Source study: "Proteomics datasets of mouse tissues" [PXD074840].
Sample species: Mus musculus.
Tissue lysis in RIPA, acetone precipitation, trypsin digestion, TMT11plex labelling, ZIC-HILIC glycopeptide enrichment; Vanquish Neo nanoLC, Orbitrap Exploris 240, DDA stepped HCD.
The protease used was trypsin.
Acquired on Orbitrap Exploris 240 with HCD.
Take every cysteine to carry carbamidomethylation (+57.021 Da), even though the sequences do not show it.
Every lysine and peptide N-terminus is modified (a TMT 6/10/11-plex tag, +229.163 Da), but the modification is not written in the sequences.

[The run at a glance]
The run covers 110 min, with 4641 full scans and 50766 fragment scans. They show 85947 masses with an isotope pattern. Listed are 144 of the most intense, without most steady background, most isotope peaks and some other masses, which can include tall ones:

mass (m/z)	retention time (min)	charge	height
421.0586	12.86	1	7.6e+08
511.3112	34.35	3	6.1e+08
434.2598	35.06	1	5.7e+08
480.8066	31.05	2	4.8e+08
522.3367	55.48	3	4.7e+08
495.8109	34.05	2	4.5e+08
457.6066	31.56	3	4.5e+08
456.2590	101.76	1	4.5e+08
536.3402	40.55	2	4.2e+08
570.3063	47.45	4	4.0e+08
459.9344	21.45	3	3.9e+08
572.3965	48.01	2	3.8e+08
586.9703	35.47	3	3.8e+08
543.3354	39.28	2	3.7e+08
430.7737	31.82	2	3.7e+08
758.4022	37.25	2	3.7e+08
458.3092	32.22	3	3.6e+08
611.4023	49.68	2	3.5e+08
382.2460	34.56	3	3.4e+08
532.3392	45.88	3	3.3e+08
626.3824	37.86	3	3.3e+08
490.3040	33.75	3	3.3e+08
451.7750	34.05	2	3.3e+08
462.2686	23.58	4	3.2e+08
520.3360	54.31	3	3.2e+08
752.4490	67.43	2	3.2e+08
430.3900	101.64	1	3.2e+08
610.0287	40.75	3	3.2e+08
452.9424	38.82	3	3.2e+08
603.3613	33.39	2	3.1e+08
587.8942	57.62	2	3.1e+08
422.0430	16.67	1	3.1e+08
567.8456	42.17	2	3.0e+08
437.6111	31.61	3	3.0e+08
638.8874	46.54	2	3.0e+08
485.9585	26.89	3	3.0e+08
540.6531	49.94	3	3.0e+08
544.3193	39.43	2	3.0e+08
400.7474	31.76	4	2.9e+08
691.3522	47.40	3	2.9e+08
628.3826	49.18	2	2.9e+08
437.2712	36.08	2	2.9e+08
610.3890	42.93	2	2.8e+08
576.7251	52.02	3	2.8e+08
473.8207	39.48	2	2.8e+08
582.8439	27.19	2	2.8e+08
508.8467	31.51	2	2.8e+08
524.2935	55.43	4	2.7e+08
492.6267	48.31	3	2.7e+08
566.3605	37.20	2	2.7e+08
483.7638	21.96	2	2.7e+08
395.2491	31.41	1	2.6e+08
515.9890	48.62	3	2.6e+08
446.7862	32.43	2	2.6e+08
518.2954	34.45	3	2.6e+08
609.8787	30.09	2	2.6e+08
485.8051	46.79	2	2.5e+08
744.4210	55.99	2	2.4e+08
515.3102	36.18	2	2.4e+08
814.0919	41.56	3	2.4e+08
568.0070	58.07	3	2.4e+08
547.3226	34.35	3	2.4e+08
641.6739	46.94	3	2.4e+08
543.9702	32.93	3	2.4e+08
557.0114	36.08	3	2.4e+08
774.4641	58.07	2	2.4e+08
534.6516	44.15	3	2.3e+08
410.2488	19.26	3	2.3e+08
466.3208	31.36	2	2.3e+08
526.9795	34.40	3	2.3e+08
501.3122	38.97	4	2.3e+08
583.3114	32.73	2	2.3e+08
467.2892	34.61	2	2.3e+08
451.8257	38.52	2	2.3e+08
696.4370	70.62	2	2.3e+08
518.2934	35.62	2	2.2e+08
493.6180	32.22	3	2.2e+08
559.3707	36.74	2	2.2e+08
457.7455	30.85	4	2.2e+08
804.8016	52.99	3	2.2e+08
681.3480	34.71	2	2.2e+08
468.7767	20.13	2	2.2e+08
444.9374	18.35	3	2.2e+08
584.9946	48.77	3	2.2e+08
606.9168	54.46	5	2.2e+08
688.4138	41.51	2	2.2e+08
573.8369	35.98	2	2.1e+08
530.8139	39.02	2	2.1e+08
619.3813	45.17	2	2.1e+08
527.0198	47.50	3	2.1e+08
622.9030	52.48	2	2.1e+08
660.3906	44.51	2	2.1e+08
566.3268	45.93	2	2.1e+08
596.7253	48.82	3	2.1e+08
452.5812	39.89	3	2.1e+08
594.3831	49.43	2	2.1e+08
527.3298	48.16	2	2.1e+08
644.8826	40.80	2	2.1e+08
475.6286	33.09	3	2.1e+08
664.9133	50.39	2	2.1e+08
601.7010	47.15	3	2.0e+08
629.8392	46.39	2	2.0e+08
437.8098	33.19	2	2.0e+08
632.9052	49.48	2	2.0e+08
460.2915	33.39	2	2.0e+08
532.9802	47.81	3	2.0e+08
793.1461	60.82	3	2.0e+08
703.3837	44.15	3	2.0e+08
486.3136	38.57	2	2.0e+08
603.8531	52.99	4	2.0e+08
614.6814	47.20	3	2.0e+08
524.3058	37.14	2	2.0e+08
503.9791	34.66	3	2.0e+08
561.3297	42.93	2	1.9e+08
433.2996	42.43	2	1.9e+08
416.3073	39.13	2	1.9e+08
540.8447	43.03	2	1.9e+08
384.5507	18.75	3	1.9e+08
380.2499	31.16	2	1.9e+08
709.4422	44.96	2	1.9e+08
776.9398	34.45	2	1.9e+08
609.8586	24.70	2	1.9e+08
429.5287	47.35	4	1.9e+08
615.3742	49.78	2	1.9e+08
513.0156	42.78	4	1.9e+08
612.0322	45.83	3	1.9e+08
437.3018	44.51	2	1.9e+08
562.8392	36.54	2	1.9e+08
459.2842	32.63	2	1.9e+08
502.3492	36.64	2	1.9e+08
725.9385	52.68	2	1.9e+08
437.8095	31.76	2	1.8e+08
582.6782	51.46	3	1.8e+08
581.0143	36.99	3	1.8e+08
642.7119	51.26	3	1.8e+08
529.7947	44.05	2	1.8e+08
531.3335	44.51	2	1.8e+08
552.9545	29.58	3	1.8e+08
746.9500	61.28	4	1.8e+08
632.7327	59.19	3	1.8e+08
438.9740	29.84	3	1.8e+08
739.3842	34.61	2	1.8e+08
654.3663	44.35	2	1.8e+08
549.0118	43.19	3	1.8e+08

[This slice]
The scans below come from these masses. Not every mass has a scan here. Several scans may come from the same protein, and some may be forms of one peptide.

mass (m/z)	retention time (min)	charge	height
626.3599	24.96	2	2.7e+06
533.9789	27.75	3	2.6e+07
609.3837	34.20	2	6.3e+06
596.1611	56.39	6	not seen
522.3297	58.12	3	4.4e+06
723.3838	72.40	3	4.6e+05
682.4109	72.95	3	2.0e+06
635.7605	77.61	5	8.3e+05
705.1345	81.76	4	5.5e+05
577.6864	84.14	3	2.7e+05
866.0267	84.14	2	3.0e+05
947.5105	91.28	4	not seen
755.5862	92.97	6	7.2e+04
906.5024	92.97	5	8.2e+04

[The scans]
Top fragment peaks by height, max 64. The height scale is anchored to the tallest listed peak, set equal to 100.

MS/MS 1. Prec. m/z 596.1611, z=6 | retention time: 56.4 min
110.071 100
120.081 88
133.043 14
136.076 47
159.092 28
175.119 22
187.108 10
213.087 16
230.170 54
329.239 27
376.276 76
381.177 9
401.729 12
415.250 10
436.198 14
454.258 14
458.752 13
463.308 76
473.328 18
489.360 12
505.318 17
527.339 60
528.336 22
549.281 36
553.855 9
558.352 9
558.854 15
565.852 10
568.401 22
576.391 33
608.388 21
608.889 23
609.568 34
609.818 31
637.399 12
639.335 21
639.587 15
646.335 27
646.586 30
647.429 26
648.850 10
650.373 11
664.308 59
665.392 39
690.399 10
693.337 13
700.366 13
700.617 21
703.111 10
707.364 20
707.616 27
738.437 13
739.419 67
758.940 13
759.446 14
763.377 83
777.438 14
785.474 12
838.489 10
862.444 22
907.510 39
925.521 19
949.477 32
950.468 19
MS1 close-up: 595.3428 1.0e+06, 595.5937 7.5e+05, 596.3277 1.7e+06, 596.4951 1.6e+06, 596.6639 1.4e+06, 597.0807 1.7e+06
Sequences that fit: {"GQLHHNTGEETRLEMDKFPFVALSK": "90%"}
Source protein: Alkaline phosphatase, tissue-nonspecific isozyme (Alpl, P09242)
Identified fragments:
110.071 100 imm(H)
120.081 88 imm(F)
133.043 14 ?
136.076 47 ?
159.092 28 ?
175.119 22 ?
187.108 10 ?
213.087 16 ?
230.170 54 whole tag
329.239 27 ?
376.276 76 y1
381.177 9 ?
401.729 12 b5²⁺
415.250 10 b2
436.198 14 ?
454.258 14 ?
458.752 13 b6²⁺
463.308 76 y2
473.328 18 ?
489.360 12 ?
505.318 17 ?
527.339 60 ?
528.336 22 b3
549.281 36 ?
553.855 9 ?
558.352 9 ?
558.854 15 ?
565.852 10 ?
568.401 22 ?
576.391 33 y3
608.388 21 ?
608.889 23 ?
609.568 34 ?
609.818 31 ?
637.399 12 a4
639.335 21 ?
639.587 15 ?
646.335 27 ?
646.586 30 ?
647.429 26 y4
648.850 10 ?
650.373 11 ?
664.308 59 ?
665.392 39 b4
690.399 10 ?
693.337 13 b16³⁺
700.366 13 ?
700.617 21 ?
703.111 10 ?
707.364 20 ?
707.616 27 ?
738.437 13 ?
739.419 67 ?
758.940 13 ?
759.446 14 ?
763.377 83 ?
777.438 14 ?
785.474 12 ?
838.489 10 ?
862.444 22 ?
907.510 39 ?
925.521 19 ?
949.477 32 ?
950.468 19 ?

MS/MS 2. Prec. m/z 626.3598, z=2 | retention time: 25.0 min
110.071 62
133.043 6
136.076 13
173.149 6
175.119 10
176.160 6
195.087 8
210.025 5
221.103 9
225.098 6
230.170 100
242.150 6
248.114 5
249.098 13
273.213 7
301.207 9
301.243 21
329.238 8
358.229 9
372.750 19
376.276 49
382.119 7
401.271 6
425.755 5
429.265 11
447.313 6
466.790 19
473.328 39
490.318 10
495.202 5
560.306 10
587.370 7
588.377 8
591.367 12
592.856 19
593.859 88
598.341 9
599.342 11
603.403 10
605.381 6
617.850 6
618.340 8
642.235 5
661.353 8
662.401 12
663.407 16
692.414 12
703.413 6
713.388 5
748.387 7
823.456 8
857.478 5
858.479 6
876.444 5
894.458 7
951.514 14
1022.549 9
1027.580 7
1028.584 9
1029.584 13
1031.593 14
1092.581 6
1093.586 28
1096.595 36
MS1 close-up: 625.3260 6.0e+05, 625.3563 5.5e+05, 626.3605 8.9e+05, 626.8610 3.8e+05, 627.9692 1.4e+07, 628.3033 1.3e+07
Sequences that fit: {"AGAMTSQK": "99%"}
Source protein: Alkaline phosphatase, tissue-nonspecific isozyme (Alpl, P09242)
Identified fragments:
110.071 62 ?
133.043 6 ?
136.076 13 ?
173.149 6 ?
175.119 10 ?
176.160 6 ?
195.087 8 ?
210.025 5 ?
221.103 9 ?
225.098 6 ?
230.170 100 whole tag
242.150 6 ?
248.114 5 ?
249.098 13 ?
273.213 7 a1
301.207 9 b1
301.243 21 ?
329.238 8 ?
358.229 9 b2
372.750 19 ?
376.276 49 y1
382.119 7 ?
401.271 6 a3
425.755 5 ?
429.265 11 b3
447.313 6 ?
466.790 19 ?
473.328 39 ?
490.318 10 ?
495.202 5 ?
560.306 10 b4
587.370 7 ?
588.377 8 ?
591.367 12 y3
592.856 19 ?
593.859 88 ?
598.341 9 ?
599.342 11 ?
603.403 10 ?
605.381 6 ?
617.850 6 precursor-NH3²⁺
618.340 8 ?
642.235 5 ?
661.353 8 b5
662.401 12 ?
663.407 16 ?
692.414 12 y4
703.413 6 ?
713.388 5 ?
748.387 7 b6
823.456 8 y5
857.478 5 ?
858.479 6 ?
876.444 5 b7
894.458 7 ?
951.514 14 y7
1022.549 9 ?
1027.580 7 ?
1028.584 9 ?
1029.584 13 ?
1031.593 14 ?
1092.581 6 ?
1093.586 28 ?
1096.595 36 ?

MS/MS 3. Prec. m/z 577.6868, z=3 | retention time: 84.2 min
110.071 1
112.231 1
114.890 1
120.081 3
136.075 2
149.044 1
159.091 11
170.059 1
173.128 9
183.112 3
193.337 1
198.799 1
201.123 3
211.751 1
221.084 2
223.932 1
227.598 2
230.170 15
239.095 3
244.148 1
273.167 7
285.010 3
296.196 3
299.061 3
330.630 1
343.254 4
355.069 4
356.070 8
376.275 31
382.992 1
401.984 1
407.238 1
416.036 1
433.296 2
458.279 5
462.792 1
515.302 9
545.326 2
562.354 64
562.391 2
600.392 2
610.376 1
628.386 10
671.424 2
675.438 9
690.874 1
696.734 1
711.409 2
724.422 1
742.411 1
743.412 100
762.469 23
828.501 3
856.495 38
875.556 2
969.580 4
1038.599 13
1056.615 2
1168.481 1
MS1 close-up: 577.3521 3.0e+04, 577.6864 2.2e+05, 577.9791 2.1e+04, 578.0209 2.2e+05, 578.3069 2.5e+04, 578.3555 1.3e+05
Sequences that fit: {"LDGLDLISIWK": "99%"}
Source protein: Alkaline phosphatase, tissue-nonspecific isozyme (Alpl, P09242)
Identified fragments:
110.071 1 ?
112.231 1 ?
114.890 1 ?
120.081 3 ?
136.075 2 ?
149.044 1 ?
159.091 11 imm(W)
170.059 1 ?
173.128 9 int. IS-CO
183.112 3 int. IS-H2O
193.337 1 ?
198.799 1 ?
201.123 3 int. IS
211.751 1 ?
221.084 2 ?
223.932 1 ?
227.598 2 ?
230.170 15 whole tag
239.095 3 ?
244.148 1 ?
273.167 7 y2-NH3²⁺
285.010 3 ?
296.196 3 ?
299.061 3 ?
330.630 1 ?
343.254 4 b1
355.069 4 ?
356.070 8 ?
376.275 31 y1
382.992 1 ?
401.984 1 ?
407.238 1 ?
416.036 1 ?
433.296 2 ?
458.279 5 b2
462.792 1 ?
515.302 9 b3
545.326 2 y2-NH3
562.354 64 y2
562.391 2 ?
600.392 2 a4
610.376 1 b4-H2O
628.386 10 b4
671.424 2 ?
675.438 9 y3
690.874 1 ?
696.734 1 ?
711.409 2 ?
724.422 1 ?
742.411 1 ?
743.412 100 b5
762.469 23 y4
828.501 3 a6
856.495 38 b6
875.556 2 y5
969.580 4 b7
1038.599 13 b8-H2O
1056.615 2 b8
1168.481 1 ?

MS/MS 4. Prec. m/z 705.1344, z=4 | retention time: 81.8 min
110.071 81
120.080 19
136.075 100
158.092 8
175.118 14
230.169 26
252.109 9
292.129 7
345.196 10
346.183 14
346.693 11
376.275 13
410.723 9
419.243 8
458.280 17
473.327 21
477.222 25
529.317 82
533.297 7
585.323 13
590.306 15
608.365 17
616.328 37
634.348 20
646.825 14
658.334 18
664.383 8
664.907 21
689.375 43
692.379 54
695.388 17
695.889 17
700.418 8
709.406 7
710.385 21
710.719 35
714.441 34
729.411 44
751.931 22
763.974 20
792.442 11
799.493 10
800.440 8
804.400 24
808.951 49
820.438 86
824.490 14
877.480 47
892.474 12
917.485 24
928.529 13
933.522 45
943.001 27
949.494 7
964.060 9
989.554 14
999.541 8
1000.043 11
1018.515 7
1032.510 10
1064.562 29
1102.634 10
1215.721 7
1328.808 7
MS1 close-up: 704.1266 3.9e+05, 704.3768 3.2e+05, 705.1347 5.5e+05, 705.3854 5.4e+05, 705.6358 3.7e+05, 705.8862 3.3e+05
Sequences that fit: {"DIAYQLMHNIKDIDVIMGGGR": "99%"}
Source protein: Alkaline phosphatase, tissue-nonspecific isozyme (Alpl, P09242)
Identified fragments:
110.071 81 imm(H)
120.080 19 ?
136.075 100 imm(Y)
158.092 8 y1-NH3
175.118 14 y1
230.169 26 whole tag
252.109 9 int. HN
292.129 7 int. YQ
345.196 10 b1
346.183 14 y4
346.693 11 ?
376.275 13 ?
410.723 9 ?
419.243 8 ?
458.280 17 b2
473.327 21 ?
477.222 25 y5
529.317 82 b3
533.297 7 ?
585.323 13 y14³⁺
590.306 15 y6
608.365 17 ?
616.328 37 ?
634.348 20 b12³⁺
646.825 14 ?
658.334 18 b9²⁺
664.383 8 a4
664.907 21 ?
689.375 43 y7
692.379 54 b4
695.388 17 y11²⁺
695.889 17 y11²⁺ iso1
700.418 8 int. NIKD
709.406 7 ?
710.385 21 b14³⁺
710.719 35 b14³⁺ iso1
714.441 34 ?
729.411 44 ?
751.931 22 y12²⁺
763.974 20 ?
792.442 11 a5
799.493 10 ?
800.440 8 y13-NH3²⁺
804.400 24 y8
808.951 49 y13²⁺
820.438 86 b5
824.490 14 ?
877.480 47 y14²⁺
892.474 12 ?
917.485 24 y9
928.529 13 ?
933.522 45 b6
943.001 27 y15²⁺
949.494 7 ?
964.060 9 ?
989.554 14 ?
999.541 8 y16²⁺
1000.043 11 y16²⁺ iso1
1018.515 7 ?
1032.510 10 y10
1064.562 29 b7
1102.634 10 ?
1215.721 7 ?
1328.808 7 ?

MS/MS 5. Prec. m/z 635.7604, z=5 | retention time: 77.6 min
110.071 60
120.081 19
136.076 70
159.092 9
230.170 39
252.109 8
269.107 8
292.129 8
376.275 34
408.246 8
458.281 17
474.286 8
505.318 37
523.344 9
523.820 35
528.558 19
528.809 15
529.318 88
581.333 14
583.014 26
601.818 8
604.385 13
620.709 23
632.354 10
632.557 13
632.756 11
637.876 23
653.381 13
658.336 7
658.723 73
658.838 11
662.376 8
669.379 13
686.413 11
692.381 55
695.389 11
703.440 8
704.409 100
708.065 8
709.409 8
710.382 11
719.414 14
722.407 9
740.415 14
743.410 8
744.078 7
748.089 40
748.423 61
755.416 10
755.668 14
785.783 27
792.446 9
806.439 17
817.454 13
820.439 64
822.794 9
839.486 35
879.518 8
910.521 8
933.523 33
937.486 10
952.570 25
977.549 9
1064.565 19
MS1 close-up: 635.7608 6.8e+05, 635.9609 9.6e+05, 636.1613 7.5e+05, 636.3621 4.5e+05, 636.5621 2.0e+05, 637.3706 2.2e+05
Against scan 4, the neutral mass is about 357.26 Da heavier. The peaks in common include scan 4's b2, b3, b4, b5, b6, b7, b9²⁺ and b14³⁺. Moved by the same mass, divided by the ion's charge: scan 4's y4 to 703.440 (y5 here), y14³⁺ to 704.409 (y15³⁺ here).
Sequences that fit: {"DIAYQLMHNIKDIDVIMGGGRK": "99%"}
Source protein: Alkaline phosphatase, tissue-nonspecific isozyme (Alpl, P09242)
Identified fragments:
110.071 60 imm(H)
120.081 19 ?
136.076 70 imm(Y)
159.092 9 ?
230.170 39 whole tag
252.109 8 int. HN
269.107 8 int. MH
292.129 8 int. YQ
376.275 34 y1
408.246 8 ?
458.281 17 b2
474.286 8 y7²⁺
505.318 37 ?
523.344 9 ?
523.820 35 y8²⁺
528.558 19 ?
528.809 15 ?
529.318 88 b3
581.333 14 y9²⁺
583.014 26 y12³⁺
601.818 8 ?
604.385 13 ?
620.709 23 y13³⁺
632.354 10 precursor-NH3⁵⁺
632.557 13 precursor-NH3⁵⁺ iso1
632.756 11 precursor-NH3⁵⁺ iso2
637.876 23 y10²⁺
653.381 13 ?
658.336 7 b9²⁺
658.723 73 y14³⁺
658.838 11 b9²⁺ iso1
662.376 8 ?
669.379 13 ?
686.413 11 y5-NH3
692.381 55 b4
695.389 11 y11²⁺
703.440 8 y5
704.409 100 y15³⁺
708.065 8 ?
709.409 8 ?
710.382 11 b14³⁺
719.414 14 ?
722.407 9 ?
740.415 14 ?
743.410 8 b15³⁺
744.078 7 ?
748.089 40 y16³⁺
748.423 61 y16³⁺ iso1
755.416 10 ?
755.668 14 ?
785.783 27 y17³⁺
792.446 9 a5
806.439 17 ?
817.454 13 y6-NH3
820.439 64 b5
822.794 9 ?
839.486 35 ?
879.518 8 ?
910.521 8 ?
933.523 33 b6
937.486 10 ?
952.570 25 ?
977.549 9 ?
1064.565 19 b7

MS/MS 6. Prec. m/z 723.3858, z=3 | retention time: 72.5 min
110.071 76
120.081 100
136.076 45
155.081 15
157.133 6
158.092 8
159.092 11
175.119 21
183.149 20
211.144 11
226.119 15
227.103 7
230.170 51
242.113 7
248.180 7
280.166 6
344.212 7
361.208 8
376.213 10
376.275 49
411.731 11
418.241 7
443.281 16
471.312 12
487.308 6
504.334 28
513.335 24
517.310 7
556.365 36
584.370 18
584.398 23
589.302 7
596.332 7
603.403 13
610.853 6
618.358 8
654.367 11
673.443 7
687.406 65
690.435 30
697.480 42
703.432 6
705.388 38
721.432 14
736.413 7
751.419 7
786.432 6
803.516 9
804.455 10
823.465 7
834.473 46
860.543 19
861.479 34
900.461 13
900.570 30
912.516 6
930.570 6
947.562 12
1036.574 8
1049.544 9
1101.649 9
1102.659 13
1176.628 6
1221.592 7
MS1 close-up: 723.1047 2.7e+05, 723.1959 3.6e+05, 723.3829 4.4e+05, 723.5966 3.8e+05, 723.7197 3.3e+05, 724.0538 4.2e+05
Sequences that fit: {"NVIMFLGDGMGVSTVTAAR": "99%"}
Source protein: Alkaline phosphatase, tissue-nonspecific isozyme (Alpl, P09242)
Identified fragments:
110.071 76 ?
120.081 100 imm(F)
136.076 45 ?
155.081 15 ?
157.133 6 ?
158.092 8 y1-NH3
159.092 11 ?
175.119 21 y1
183.149 20 ?
211.144 11 ?
226.119 15 ?
227.103 7 ?
230.170 51 whole tag
242.113 7 ?
248.180 7 ?
280.166 6 ?
344.212 7 b1
361.208 8 ?
376.213 10 ?
376.275 49 ?
411.731 11 ?
418.241 7 y4
443.281 16 b2
471.312 12 ?
487.308 6 ?
504.334 28 ?
513.335 24 ?
517.310 7 y5
556.365 36 b3
584.370 18 ?
584.398 23 ?
589.302 7 ?
596.332 7 ?
603.403 13 ?
610.853 6 ?
618.358 8 y6
654.367 11 ?
673.443 7 ?
687.406 65 b4
690.435 30 ?
697.480 42 ?
703.432 6 ?
705.388 38 y7
721.432 14 ?
736.413 7 ?
751.419 7 ?
786.432 6 ?
803.516 9 ?
804.455 10 y8
823.465 7 ?
834.473 46 b5
860.543 19 ?
861.479 34 y9
900.461 13 ?
900.570 30 ?
912.516 6 ?
930.570 6 ?
947.562 12 b6
1036.574 8 ?
1049.544 9 y11
1101.649 9 ?
1102.659 13 ?
1176.628 6 b9
1221.592 7 y13

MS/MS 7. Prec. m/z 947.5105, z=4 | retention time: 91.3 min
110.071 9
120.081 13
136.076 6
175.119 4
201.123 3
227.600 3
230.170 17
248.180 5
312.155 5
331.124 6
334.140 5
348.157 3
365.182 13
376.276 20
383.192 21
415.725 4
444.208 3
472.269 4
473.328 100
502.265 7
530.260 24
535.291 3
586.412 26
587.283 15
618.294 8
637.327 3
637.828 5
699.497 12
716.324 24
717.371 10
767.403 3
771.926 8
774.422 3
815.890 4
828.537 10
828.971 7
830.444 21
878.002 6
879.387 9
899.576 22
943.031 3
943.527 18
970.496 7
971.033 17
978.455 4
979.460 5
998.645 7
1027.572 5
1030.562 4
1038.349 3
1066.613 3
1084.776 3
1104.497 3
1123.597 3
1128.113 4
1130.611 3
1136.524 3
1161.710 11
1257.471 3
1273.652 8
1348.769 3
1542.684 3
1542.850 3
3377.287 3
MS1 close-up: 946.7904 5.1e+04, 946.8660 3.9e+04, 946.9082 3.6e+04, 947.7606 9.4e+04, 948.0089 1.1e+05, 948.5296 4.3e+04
Sequences that fit: {"ESGDVLLSGADIFAELGEVISGAKPAHCEK": "90%"}
Source protein: Ketimine reductase mu-crystallin (Crym, O54983)
Identified fragments:
110.071 9 imm(H)
120.081 13 imm(F)
136.076 6 ?
175.119 4 ?
201.123 3 ?
227.600 3 ?
230.170 17 whole tag
248.180 5 ?
312.155 5 ?
331.124 6 int. SGAD
334.140 5 ?
348.157 3 int. FAE
365.182 13 ?
376.276 20 y1
383.192 21 ?
415.725 4 ?
444.208 3 ?
472.269 4 ?
473.328 100 ?
502.265 7 ?
530.260 24 ?
535.291 3 ?
586.412 26 ?
587.283 15 ?
618.294 8 b4
637.327 3 ?
637.828 5 ?
699.497 12 ?
716.324 24 ?
717.371 10 ?
767.403 3 ?
771.926 8 y10²⁺
774.422 3 ?
815.890 4 ?
828.537 10 ?
828.971 7 ?
830.444 21 b6
878.002 6 y12²⁺
879.387 9 ?
899.576 22 ?
943.031 3 ?
943.527 18 b7
970.496 7 y6
971.033 17 y14²⁺
978.455 4 ?
979.460 5 ?
998.645 7 ?
1027.572 5 y15²⁺
1030.562 4 b8
1038.349 3 ?
1066.613 3 ?
1084.776 3 ?
1104.497 3 ?
1123.597 3 ?
1128.113 4 ?
1130.611 3 ?
1136.524 3 ?
1161.710 11 ?
1257.471 3 ?
1273.652 8 b11
1348.769 3 ?
1542.684 3 ?
1542.850 3 y10
3377.287 3 ?

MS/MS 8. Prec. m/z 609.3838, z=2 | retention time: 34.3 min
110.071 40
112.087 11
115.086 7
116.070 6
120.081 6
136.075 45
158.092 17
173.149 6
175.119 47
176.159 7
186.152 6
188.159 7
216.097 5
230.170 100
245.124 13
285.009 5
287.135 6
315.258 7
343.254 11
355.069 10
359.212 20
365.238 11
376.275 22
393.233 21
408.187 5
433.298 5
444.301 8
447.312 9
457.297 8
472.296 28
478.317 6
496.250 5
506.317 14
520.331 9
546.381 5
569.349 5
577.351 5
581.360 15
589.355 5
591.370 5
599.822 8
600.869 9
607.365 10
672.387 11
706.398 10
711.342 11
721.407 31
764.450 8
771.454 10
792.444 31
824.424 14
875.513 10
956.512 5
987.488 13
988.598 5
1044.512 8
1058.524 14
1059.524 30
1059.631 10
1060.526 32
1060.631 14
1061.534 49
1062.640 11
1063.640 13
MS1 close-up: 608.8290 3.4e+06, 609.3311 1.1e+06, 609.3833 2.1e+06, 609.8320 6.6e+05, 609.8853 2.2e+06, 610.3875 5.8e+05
Sequences that fit: {"LNTNVAK": "90%"}
Source protein: Alkaline phosphatase, tissue-nonspecific isozyme (Alpl, P09242)
Identified fragments:
110.071 40 ?
112.087 11 ?
115.086 7 ?
116.070 6 ?
120.081 6 ?
136.075 45 ?
158.092 17 ?
173.149 6 ?
175.119 47 ?
176.159 7 ?
186.152 6 ?
188.159 7 ?
216.097 5 ?
230.170 100 whole tag
245.124 13 ?
285.009 5 ?
287.135 6 ?
315.258 7 a1
343.254 11 b1
355.069 10 ?
359.212 20 ?
365.238 11 ?
376.275 22 y1
393.233 21 ?
408.187 5 ?
433.298 5 ?
444.301 8 ?
447.312 9 y2
457.297 8 b2
472.296 28 ?
478.317 6 ?
496.250 5 ?
506.317 14 ?
520.331 9 ?
546.381 5 y3
569.349 5 ?
577.351 5 ?
581.360 15 ?
589.355 5 ?
591.370 5 ?
599.822 8 ?
600.869 9 precursor-NH3²⁺
607.365 10 ?
672.387 11 b4
706.398 10 ?
711.342 11 ?
721.407 31 ?
764.450 8 ?
771.454 10 b5
792.444 31 ?
824.424 14 ?
875.513 10 y6
956.512 5 ?
987.488 13 ?
988.598 5 ?
1044.512 8 ?
1058.524 14 ?
1059.524 30 ?
1059.631 10 ?
1060.526 32 ?
1060.631 14 ?
1061.534 49 ?
1062.640 11 ?
1063.640 13 ?

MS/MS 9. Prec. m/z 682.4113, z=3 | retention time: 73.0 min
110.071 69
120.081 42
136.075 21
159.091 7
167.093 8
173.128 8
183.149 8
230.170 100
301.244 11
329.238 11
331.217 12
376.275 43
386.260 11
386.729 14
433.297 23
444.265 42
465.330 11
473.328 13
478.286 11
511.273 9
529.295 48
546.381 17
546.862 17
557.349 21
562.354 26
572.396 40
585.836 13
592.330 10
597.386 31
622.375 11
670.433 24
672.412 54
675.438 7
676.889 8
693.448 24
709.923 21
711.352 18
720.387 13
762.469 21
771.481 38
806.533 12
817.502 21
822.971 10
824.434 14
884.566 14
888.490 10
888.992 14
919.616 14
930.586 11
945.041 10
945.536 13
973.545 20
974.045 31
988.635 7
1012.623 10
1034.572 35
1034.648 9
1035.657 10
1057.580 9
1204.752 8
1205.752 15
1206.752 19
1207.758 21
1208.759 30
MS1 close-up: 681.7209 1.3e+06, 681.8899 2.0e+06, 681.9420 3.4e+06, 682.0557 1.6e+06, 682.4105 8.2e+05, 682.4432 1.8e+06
Compared with scan 3, the neutral mass is about 314.17 Da heavier. Shared peaks include that scan's y1, y2, y3 and y4. Moved by the same mass: that scan's b5 to 1057.580 (b8 here).
Sequences that fit: {"GTRLDGLDLISIWK": "98%"}
Source protein: Alkaline phosphatase, tissue-nonspecific isozyme (Alpl, P09242)
Identified fragments:
110.071 69 ?
120.081 42 ?
136.075 21 ?
159.091 7 imm(W)
167.093 8 ?
173.128 8 ?
183.149 8 ?
230.170 100 whole tag
301.244 11 ?
329.238 11 ?
331.217 12 ?
376.275 43 y1
386.260 11 ?
386.729 14 b5²⁺
433.297 23 ?
444.265 42 ?
465.330 11 ?
473.328 13 ?
478.286 11 ?
511.273 9 ?
529.295 48 b8²⁺
546.381 17 ?
546.862 17 ?
557.349 21 ?
562.354 26 y2
572.396 40 ?
585.836 13 b9²⁺
592.330 10 ?
597.386 31 ?
622.375 11 ?
670.433 24 ?
672.412 54 ?
675.438 7 y3
676.889 8 b11-H2O²⁺
693.448 24 ?
709.923 21 ?
711.352 18 ?
720.387 13 ?
762.469 21 y4
771.481 38 ?
806.533 12 ?
817.502 21 ?
822.971 10 ?
824.434 14 ?
884.566 14 ?
888.490 10 ?
888.992 14 ?
919.616 14 ?
930.586 11 ?
945.041 10 ?
945.536 13 ?
973.545 20 ?
974.045 31 ?
988.635 7 y6
1012.623 10 ?
1034.572 35 ?
1034.648 9 ?
1035.657 10 ?
1057.580 9 b8
1204.752 8 ?
1205.752 15 ?
1206.752 19 ?
1207.758 21 ?
1208.759 30 ?
Likely interfering peptide: VDLLFLGK, 2+, precursor 681.94. Ions: y2 433.297, b2 444.265, y3 546.381, b3 557.349, b4 670.433, y4 693.448, y5 806.533, b5 817.502, y6 919.616, b6 930.586, y7 1034.648

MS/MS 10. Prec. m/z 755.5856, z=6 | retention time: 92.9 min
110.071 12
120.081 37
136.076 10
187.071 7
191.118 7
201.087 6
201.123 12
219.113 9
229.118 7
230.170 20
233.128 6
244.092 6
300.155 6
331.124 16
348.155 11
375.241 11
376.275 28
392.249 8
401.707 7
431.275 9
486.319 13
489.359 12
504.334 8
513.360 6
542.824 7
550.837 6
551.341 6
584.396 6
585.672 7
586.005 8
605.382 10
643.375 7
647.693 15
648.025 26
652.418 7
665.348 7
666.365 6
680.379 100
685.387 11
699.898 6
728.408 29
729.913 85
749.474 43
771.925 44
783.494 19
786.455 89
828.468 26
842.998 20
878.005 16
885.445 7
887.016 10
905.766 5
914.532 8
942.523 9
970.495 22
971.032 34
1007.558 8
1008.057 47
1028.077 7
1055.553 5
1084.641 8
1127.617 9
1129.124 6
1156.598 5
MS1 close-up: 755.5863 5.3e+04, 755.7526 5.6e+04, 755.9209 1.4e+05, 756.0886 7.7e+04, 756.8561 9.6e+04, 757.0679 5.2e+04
Relative to scan 7, this peptide measures about 741.46 Da heavier. The peaks in common include scan 7's y1, y6, y10²⁺, y12²⁺ and y14²⁺.
Sequences that fit: {"EAALKESGDVLLSGADIFAELGEVISGAKPAHCEK": "99%"}
Source protein: Ketimine reductase mu-crystallin (Crym, O54983)
Identified fragments:
110.071 12 imm(H)
120.081 37 imm(F)
136.076 10 ?
187.071 7 int. AD
191.118 7 int. FA-CO
201.087 6 int. AE
201.123 12 int. LS
219.113 9 int. FA
229.118 7 int. DI
230.170 20 whole tag
233.128 6 ?
244.092 6 int. GAD
300.155 6 int. ADI
331.124 16 int. SGAD
348.155 11 int. FAE
375.241 11 ?
376.275 28 y1
392.249 8 ?
401.707 7 y4²⁺
431.275 9 ?
486.319 13 b5²⁺
489.359 12 ?
504.334 8 ?
513.360 6 ?
542.824 7 ?
550.837 6 b6²⁺
551.341 6 b6²⁺ iso1
584.396 6 ?
585.672 7 y12³⁺
586.005 8 y12³⁺ iso1
605.382 10 ?
643.375 7 ?
647.693 15 y14³⁺
648.025 26 y14³⁺ iso1
652.418 7 ?
665.348 7 y3
666.365 6 ?
680.379 100 b9²⁺
685.387 11 y15³⁺
699.898 6 y8²⁺
728.408 29 y9²⁺
729.913 85 b10²⁺
749.474 43 ?
771.925 44 y10²⁺
783.494 19 ?
786.455 89 b11²⁺
828.468 26 y11²⁺
842.998 20 b12²⁺
878.005 16 y12²⁺
885.445 7 ?
887.016 10 ?
905.766 5 ?
914.532 8 ?
942.523 9 y13²⁺
970.495 22 y6
971.032 34 y14²⁺
1007.558 8 ?
1008.057 47 b16²⁺
1028.077 7 ?
1055.553 5 ?
1084.641 8 ?
1127.617 9 y17²⁺
1129.124 6 b18-H2O²⁺
1156.598 5 ?

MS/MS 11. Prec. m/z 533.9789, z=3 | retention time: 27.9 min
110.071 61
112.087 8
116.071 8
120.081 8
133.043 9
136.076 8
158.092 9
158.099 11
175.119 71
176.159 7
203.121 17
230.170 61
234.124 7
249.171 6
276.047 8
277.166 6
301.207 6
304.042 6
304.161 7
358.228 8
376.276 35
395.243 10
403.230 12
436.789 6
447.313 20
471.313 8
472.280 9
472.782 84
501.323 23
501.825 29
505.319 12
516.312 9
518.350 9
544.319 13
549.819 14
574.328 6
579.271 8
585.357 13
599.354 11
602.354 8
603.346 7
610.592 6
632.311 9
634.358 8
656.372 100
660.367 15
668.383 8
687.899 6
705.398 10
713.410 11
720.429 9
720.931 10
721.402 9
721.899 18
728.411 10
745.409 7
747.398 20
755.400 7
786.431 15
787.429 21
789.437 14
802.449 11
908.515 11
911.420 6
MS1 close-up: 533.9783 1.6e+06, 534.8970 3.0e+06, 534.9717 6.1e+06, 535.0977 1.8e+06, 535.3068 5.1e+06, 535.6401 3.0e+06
Sequences that fit: {"NQKDPGVLDR": "98%"}
Source protein: Protein S100-A11 (S100a11, P50543)
Identified fragments:
110.071 61 ?
112.087 8 imm(R-NH3)
116.071 8 ?
120.081 8 ?
133.043 9 ?
136.076 8 ?
158.092 9 y1-NH3
158.099 11 ?
175.119 71 y1
176.159 7 ?
203.121 17 ?
230.170 61 whole tag
234.124 7 ?
249.171 6 ?
276.047 8 ?
277.166 6 ?
301.207 6 ?
304.042 6 ?
304.161 7 ?
358.228 8 ?
376.276 35 ?
395.243 10 ?
403.230 12 y3
436.789 6 ?
447.313 20 ?
471.313 8 ?
472.280 9 ?
472.782 84 b4²⁺
501.323 23 ?
501.825 29 ?
505.319 12 ?
516.312 9 ?
518.350 9 ?
544.319 13 ?
549.819 14 b6²⁺
574.328 6 ?
579.271 8 ?
585.357 13 ?
599.354 11 b7²⁺
602.354 8 ?
603.346 7 ?
610.592 6 ?
632.311 9 ?
634.358 8 ?
656.372 100 y6
660.367 15 ?
668.383 8 ?
687.899 6 ?
705.398 10 ?
713.410 11 b9²⁺
720.429 9 ?
720.931 10 ?
721.402 9 ?
721.899 18 ?
728.411 10 ?
745.409 7 ?
747.398 20 ?
755.400 7 ?
786.431 15 ?
787.429 21 ?
789.437 14 ?
802.449 11 ?
908.515 11 ?
911.420 6 ?

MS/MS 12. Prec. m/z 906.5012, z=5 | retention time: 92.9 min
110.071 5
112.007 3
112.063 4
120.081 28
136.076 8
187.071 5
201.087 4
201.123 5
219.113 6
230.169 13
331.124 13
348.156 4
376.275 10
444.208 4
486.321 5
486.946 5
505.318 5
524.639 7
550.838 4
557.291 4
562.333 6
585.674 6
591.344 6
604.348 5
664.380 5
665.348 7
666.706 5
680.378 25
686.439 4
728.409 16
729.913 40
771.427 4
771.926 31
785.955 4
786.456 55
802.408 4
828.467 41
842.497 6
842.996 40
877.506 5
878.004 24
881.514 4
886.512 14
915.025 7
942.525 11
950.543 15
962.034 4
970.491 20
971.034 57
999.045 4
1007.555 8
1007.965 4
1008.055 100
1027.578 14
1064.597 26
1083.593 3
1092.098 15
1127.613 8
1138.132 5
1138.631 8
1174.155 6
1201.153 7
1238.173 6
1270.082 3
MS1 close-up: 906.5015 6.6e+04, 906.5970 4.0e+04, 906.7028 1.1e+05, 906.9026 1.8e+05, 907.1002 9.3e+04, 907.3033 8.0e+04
Same neutral mass as scan 10, at another charge and at about the same time. Recurring here: that scan's y9²⁺, y10²⁺, y11²⁺, y12²⁺, y12³⁺, y13²⁺, y14²⁺ and y17²⁺.
Sequences that fit: {"EAALKESGDVLLSGADIFAELGEVISGAKPAHCEK": "99%"}
Source protein: Ketimine reductase mu-crystallin (Crym, O54983)
Identified fragments:
110.071 5 imm(H)
112.007 3 ?
112.063 4 ?
120.081 28 imm(F)
136.076 8 ?
187.071 5 int. AD
201.087 4 int. AE
201.123 5 int. LS
219.113 6 int. FA
230.169 13 whole tag
331.124 13 int. SGAD
348.156 4 int. FAE
376.275 10 y1
444.208 4 ?
486.321 5 b5²⁺
486.946 5 ?
505.318 5 y2
524.639 7 ?
550.838 4 b6²⁺
557.291 4 ?
562.333 6 ?
585.674 6 y12³⁺
591.344 6 ?
604.348 5 ?
664.380 5 y7²⁺
665.348 7 y3
666.706 5 ?
680.378 25 b9²⁺
686.439 4 ?
728.409 16 y9²⁺
729.913 40 b10²⁺
771.427 4 ?
771.926 31 y10²⁺
785.955 4 ?
786.456 55 b11²⁺
802.408 4 y4
828.467 41 y11²⁺
842.497 6 ?
842.996 40 b12²⁺
877.506 5 b13-H2O²⁺
878.004 24 y12²⁺
881.514 4 ?
886.512 14 b13²⁺
915.025 7 b14²⁺
942.525 11 y13²⁺
950.543 15 b15²⁺
962.034 4 y14-H2O²⁺
970.491 20 y6
971.034 57 y14²⁺
999.045 4 b16-H2O²⁺
1007.555 8 ?
1007.965 4 ?
1008.055 100 b16²⁺
1027.578 14 y15²⁺
1064.597 26 b17²⁺
1083.593 3 y16-NH3²⁺
1092.098 15 y16²⁺
1127.613 8 y17²⁺
1138.132 5 b18²⁺
1138.631 8 b18²⁺ iso1
1174.155 6 ?
1201.153 7 y18²⁺
1238.173 6 b20²⁺
1270.082 3 ?

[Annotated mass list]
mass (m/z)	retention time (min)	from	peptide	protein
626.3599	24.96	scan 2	AGAMTSQK	Alpl
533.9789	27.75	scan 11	NQKDPGVLDR	S100a11
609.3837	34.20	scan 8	LNTNVAK	Alpl
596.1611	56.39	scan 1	GQLHHNTGEETRLEMDKFPFVALSK	Alpl
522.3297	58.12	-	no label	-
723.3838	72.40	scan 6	NVIMFLGDGMGVSTVTAAR	Alpl
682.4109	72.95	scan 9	GTRLDGLDLISIWK	Alpl
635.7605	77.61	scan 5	DIAYQLMHNIKDIDVIMGGGRK	Alpl
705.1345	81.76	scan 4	DIAYQLMHNIKDIDVIMGGGR	Alpl
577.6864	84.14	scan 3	LDGLDLISIWK	Alpl
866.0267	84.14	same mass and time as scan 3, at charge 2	LDGLDLISIWK	Alpl
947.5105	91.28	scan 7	ESGDVLLSGADIFAELGEVISGAKPAHCEK	Crym
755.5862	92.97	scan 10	EAALKESGDVLLSGADIFAELGEVISGAKPAHCEK	Crym
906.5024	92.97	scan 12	EAALKESGDVLLSGADIFAELGEVISGAKPAHCEK	Crym

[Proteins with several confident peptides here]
- Scans 1, 2, 3, 4, 5, 6, 8 and 9: 8 peptides of Alkaline phosphatase, tissue-nonspecific isozyme (Alpl, P09242). These scans cover residues 46-71, 75-99, 203-224, 244-257 and 362-369 of its 524 residues.
- Scans 7, 10 and 12: 2 peptides of Ketimine reductase mu-crystallin (Crym, O54983). These scans cover residues 251-285 of its 313 residues.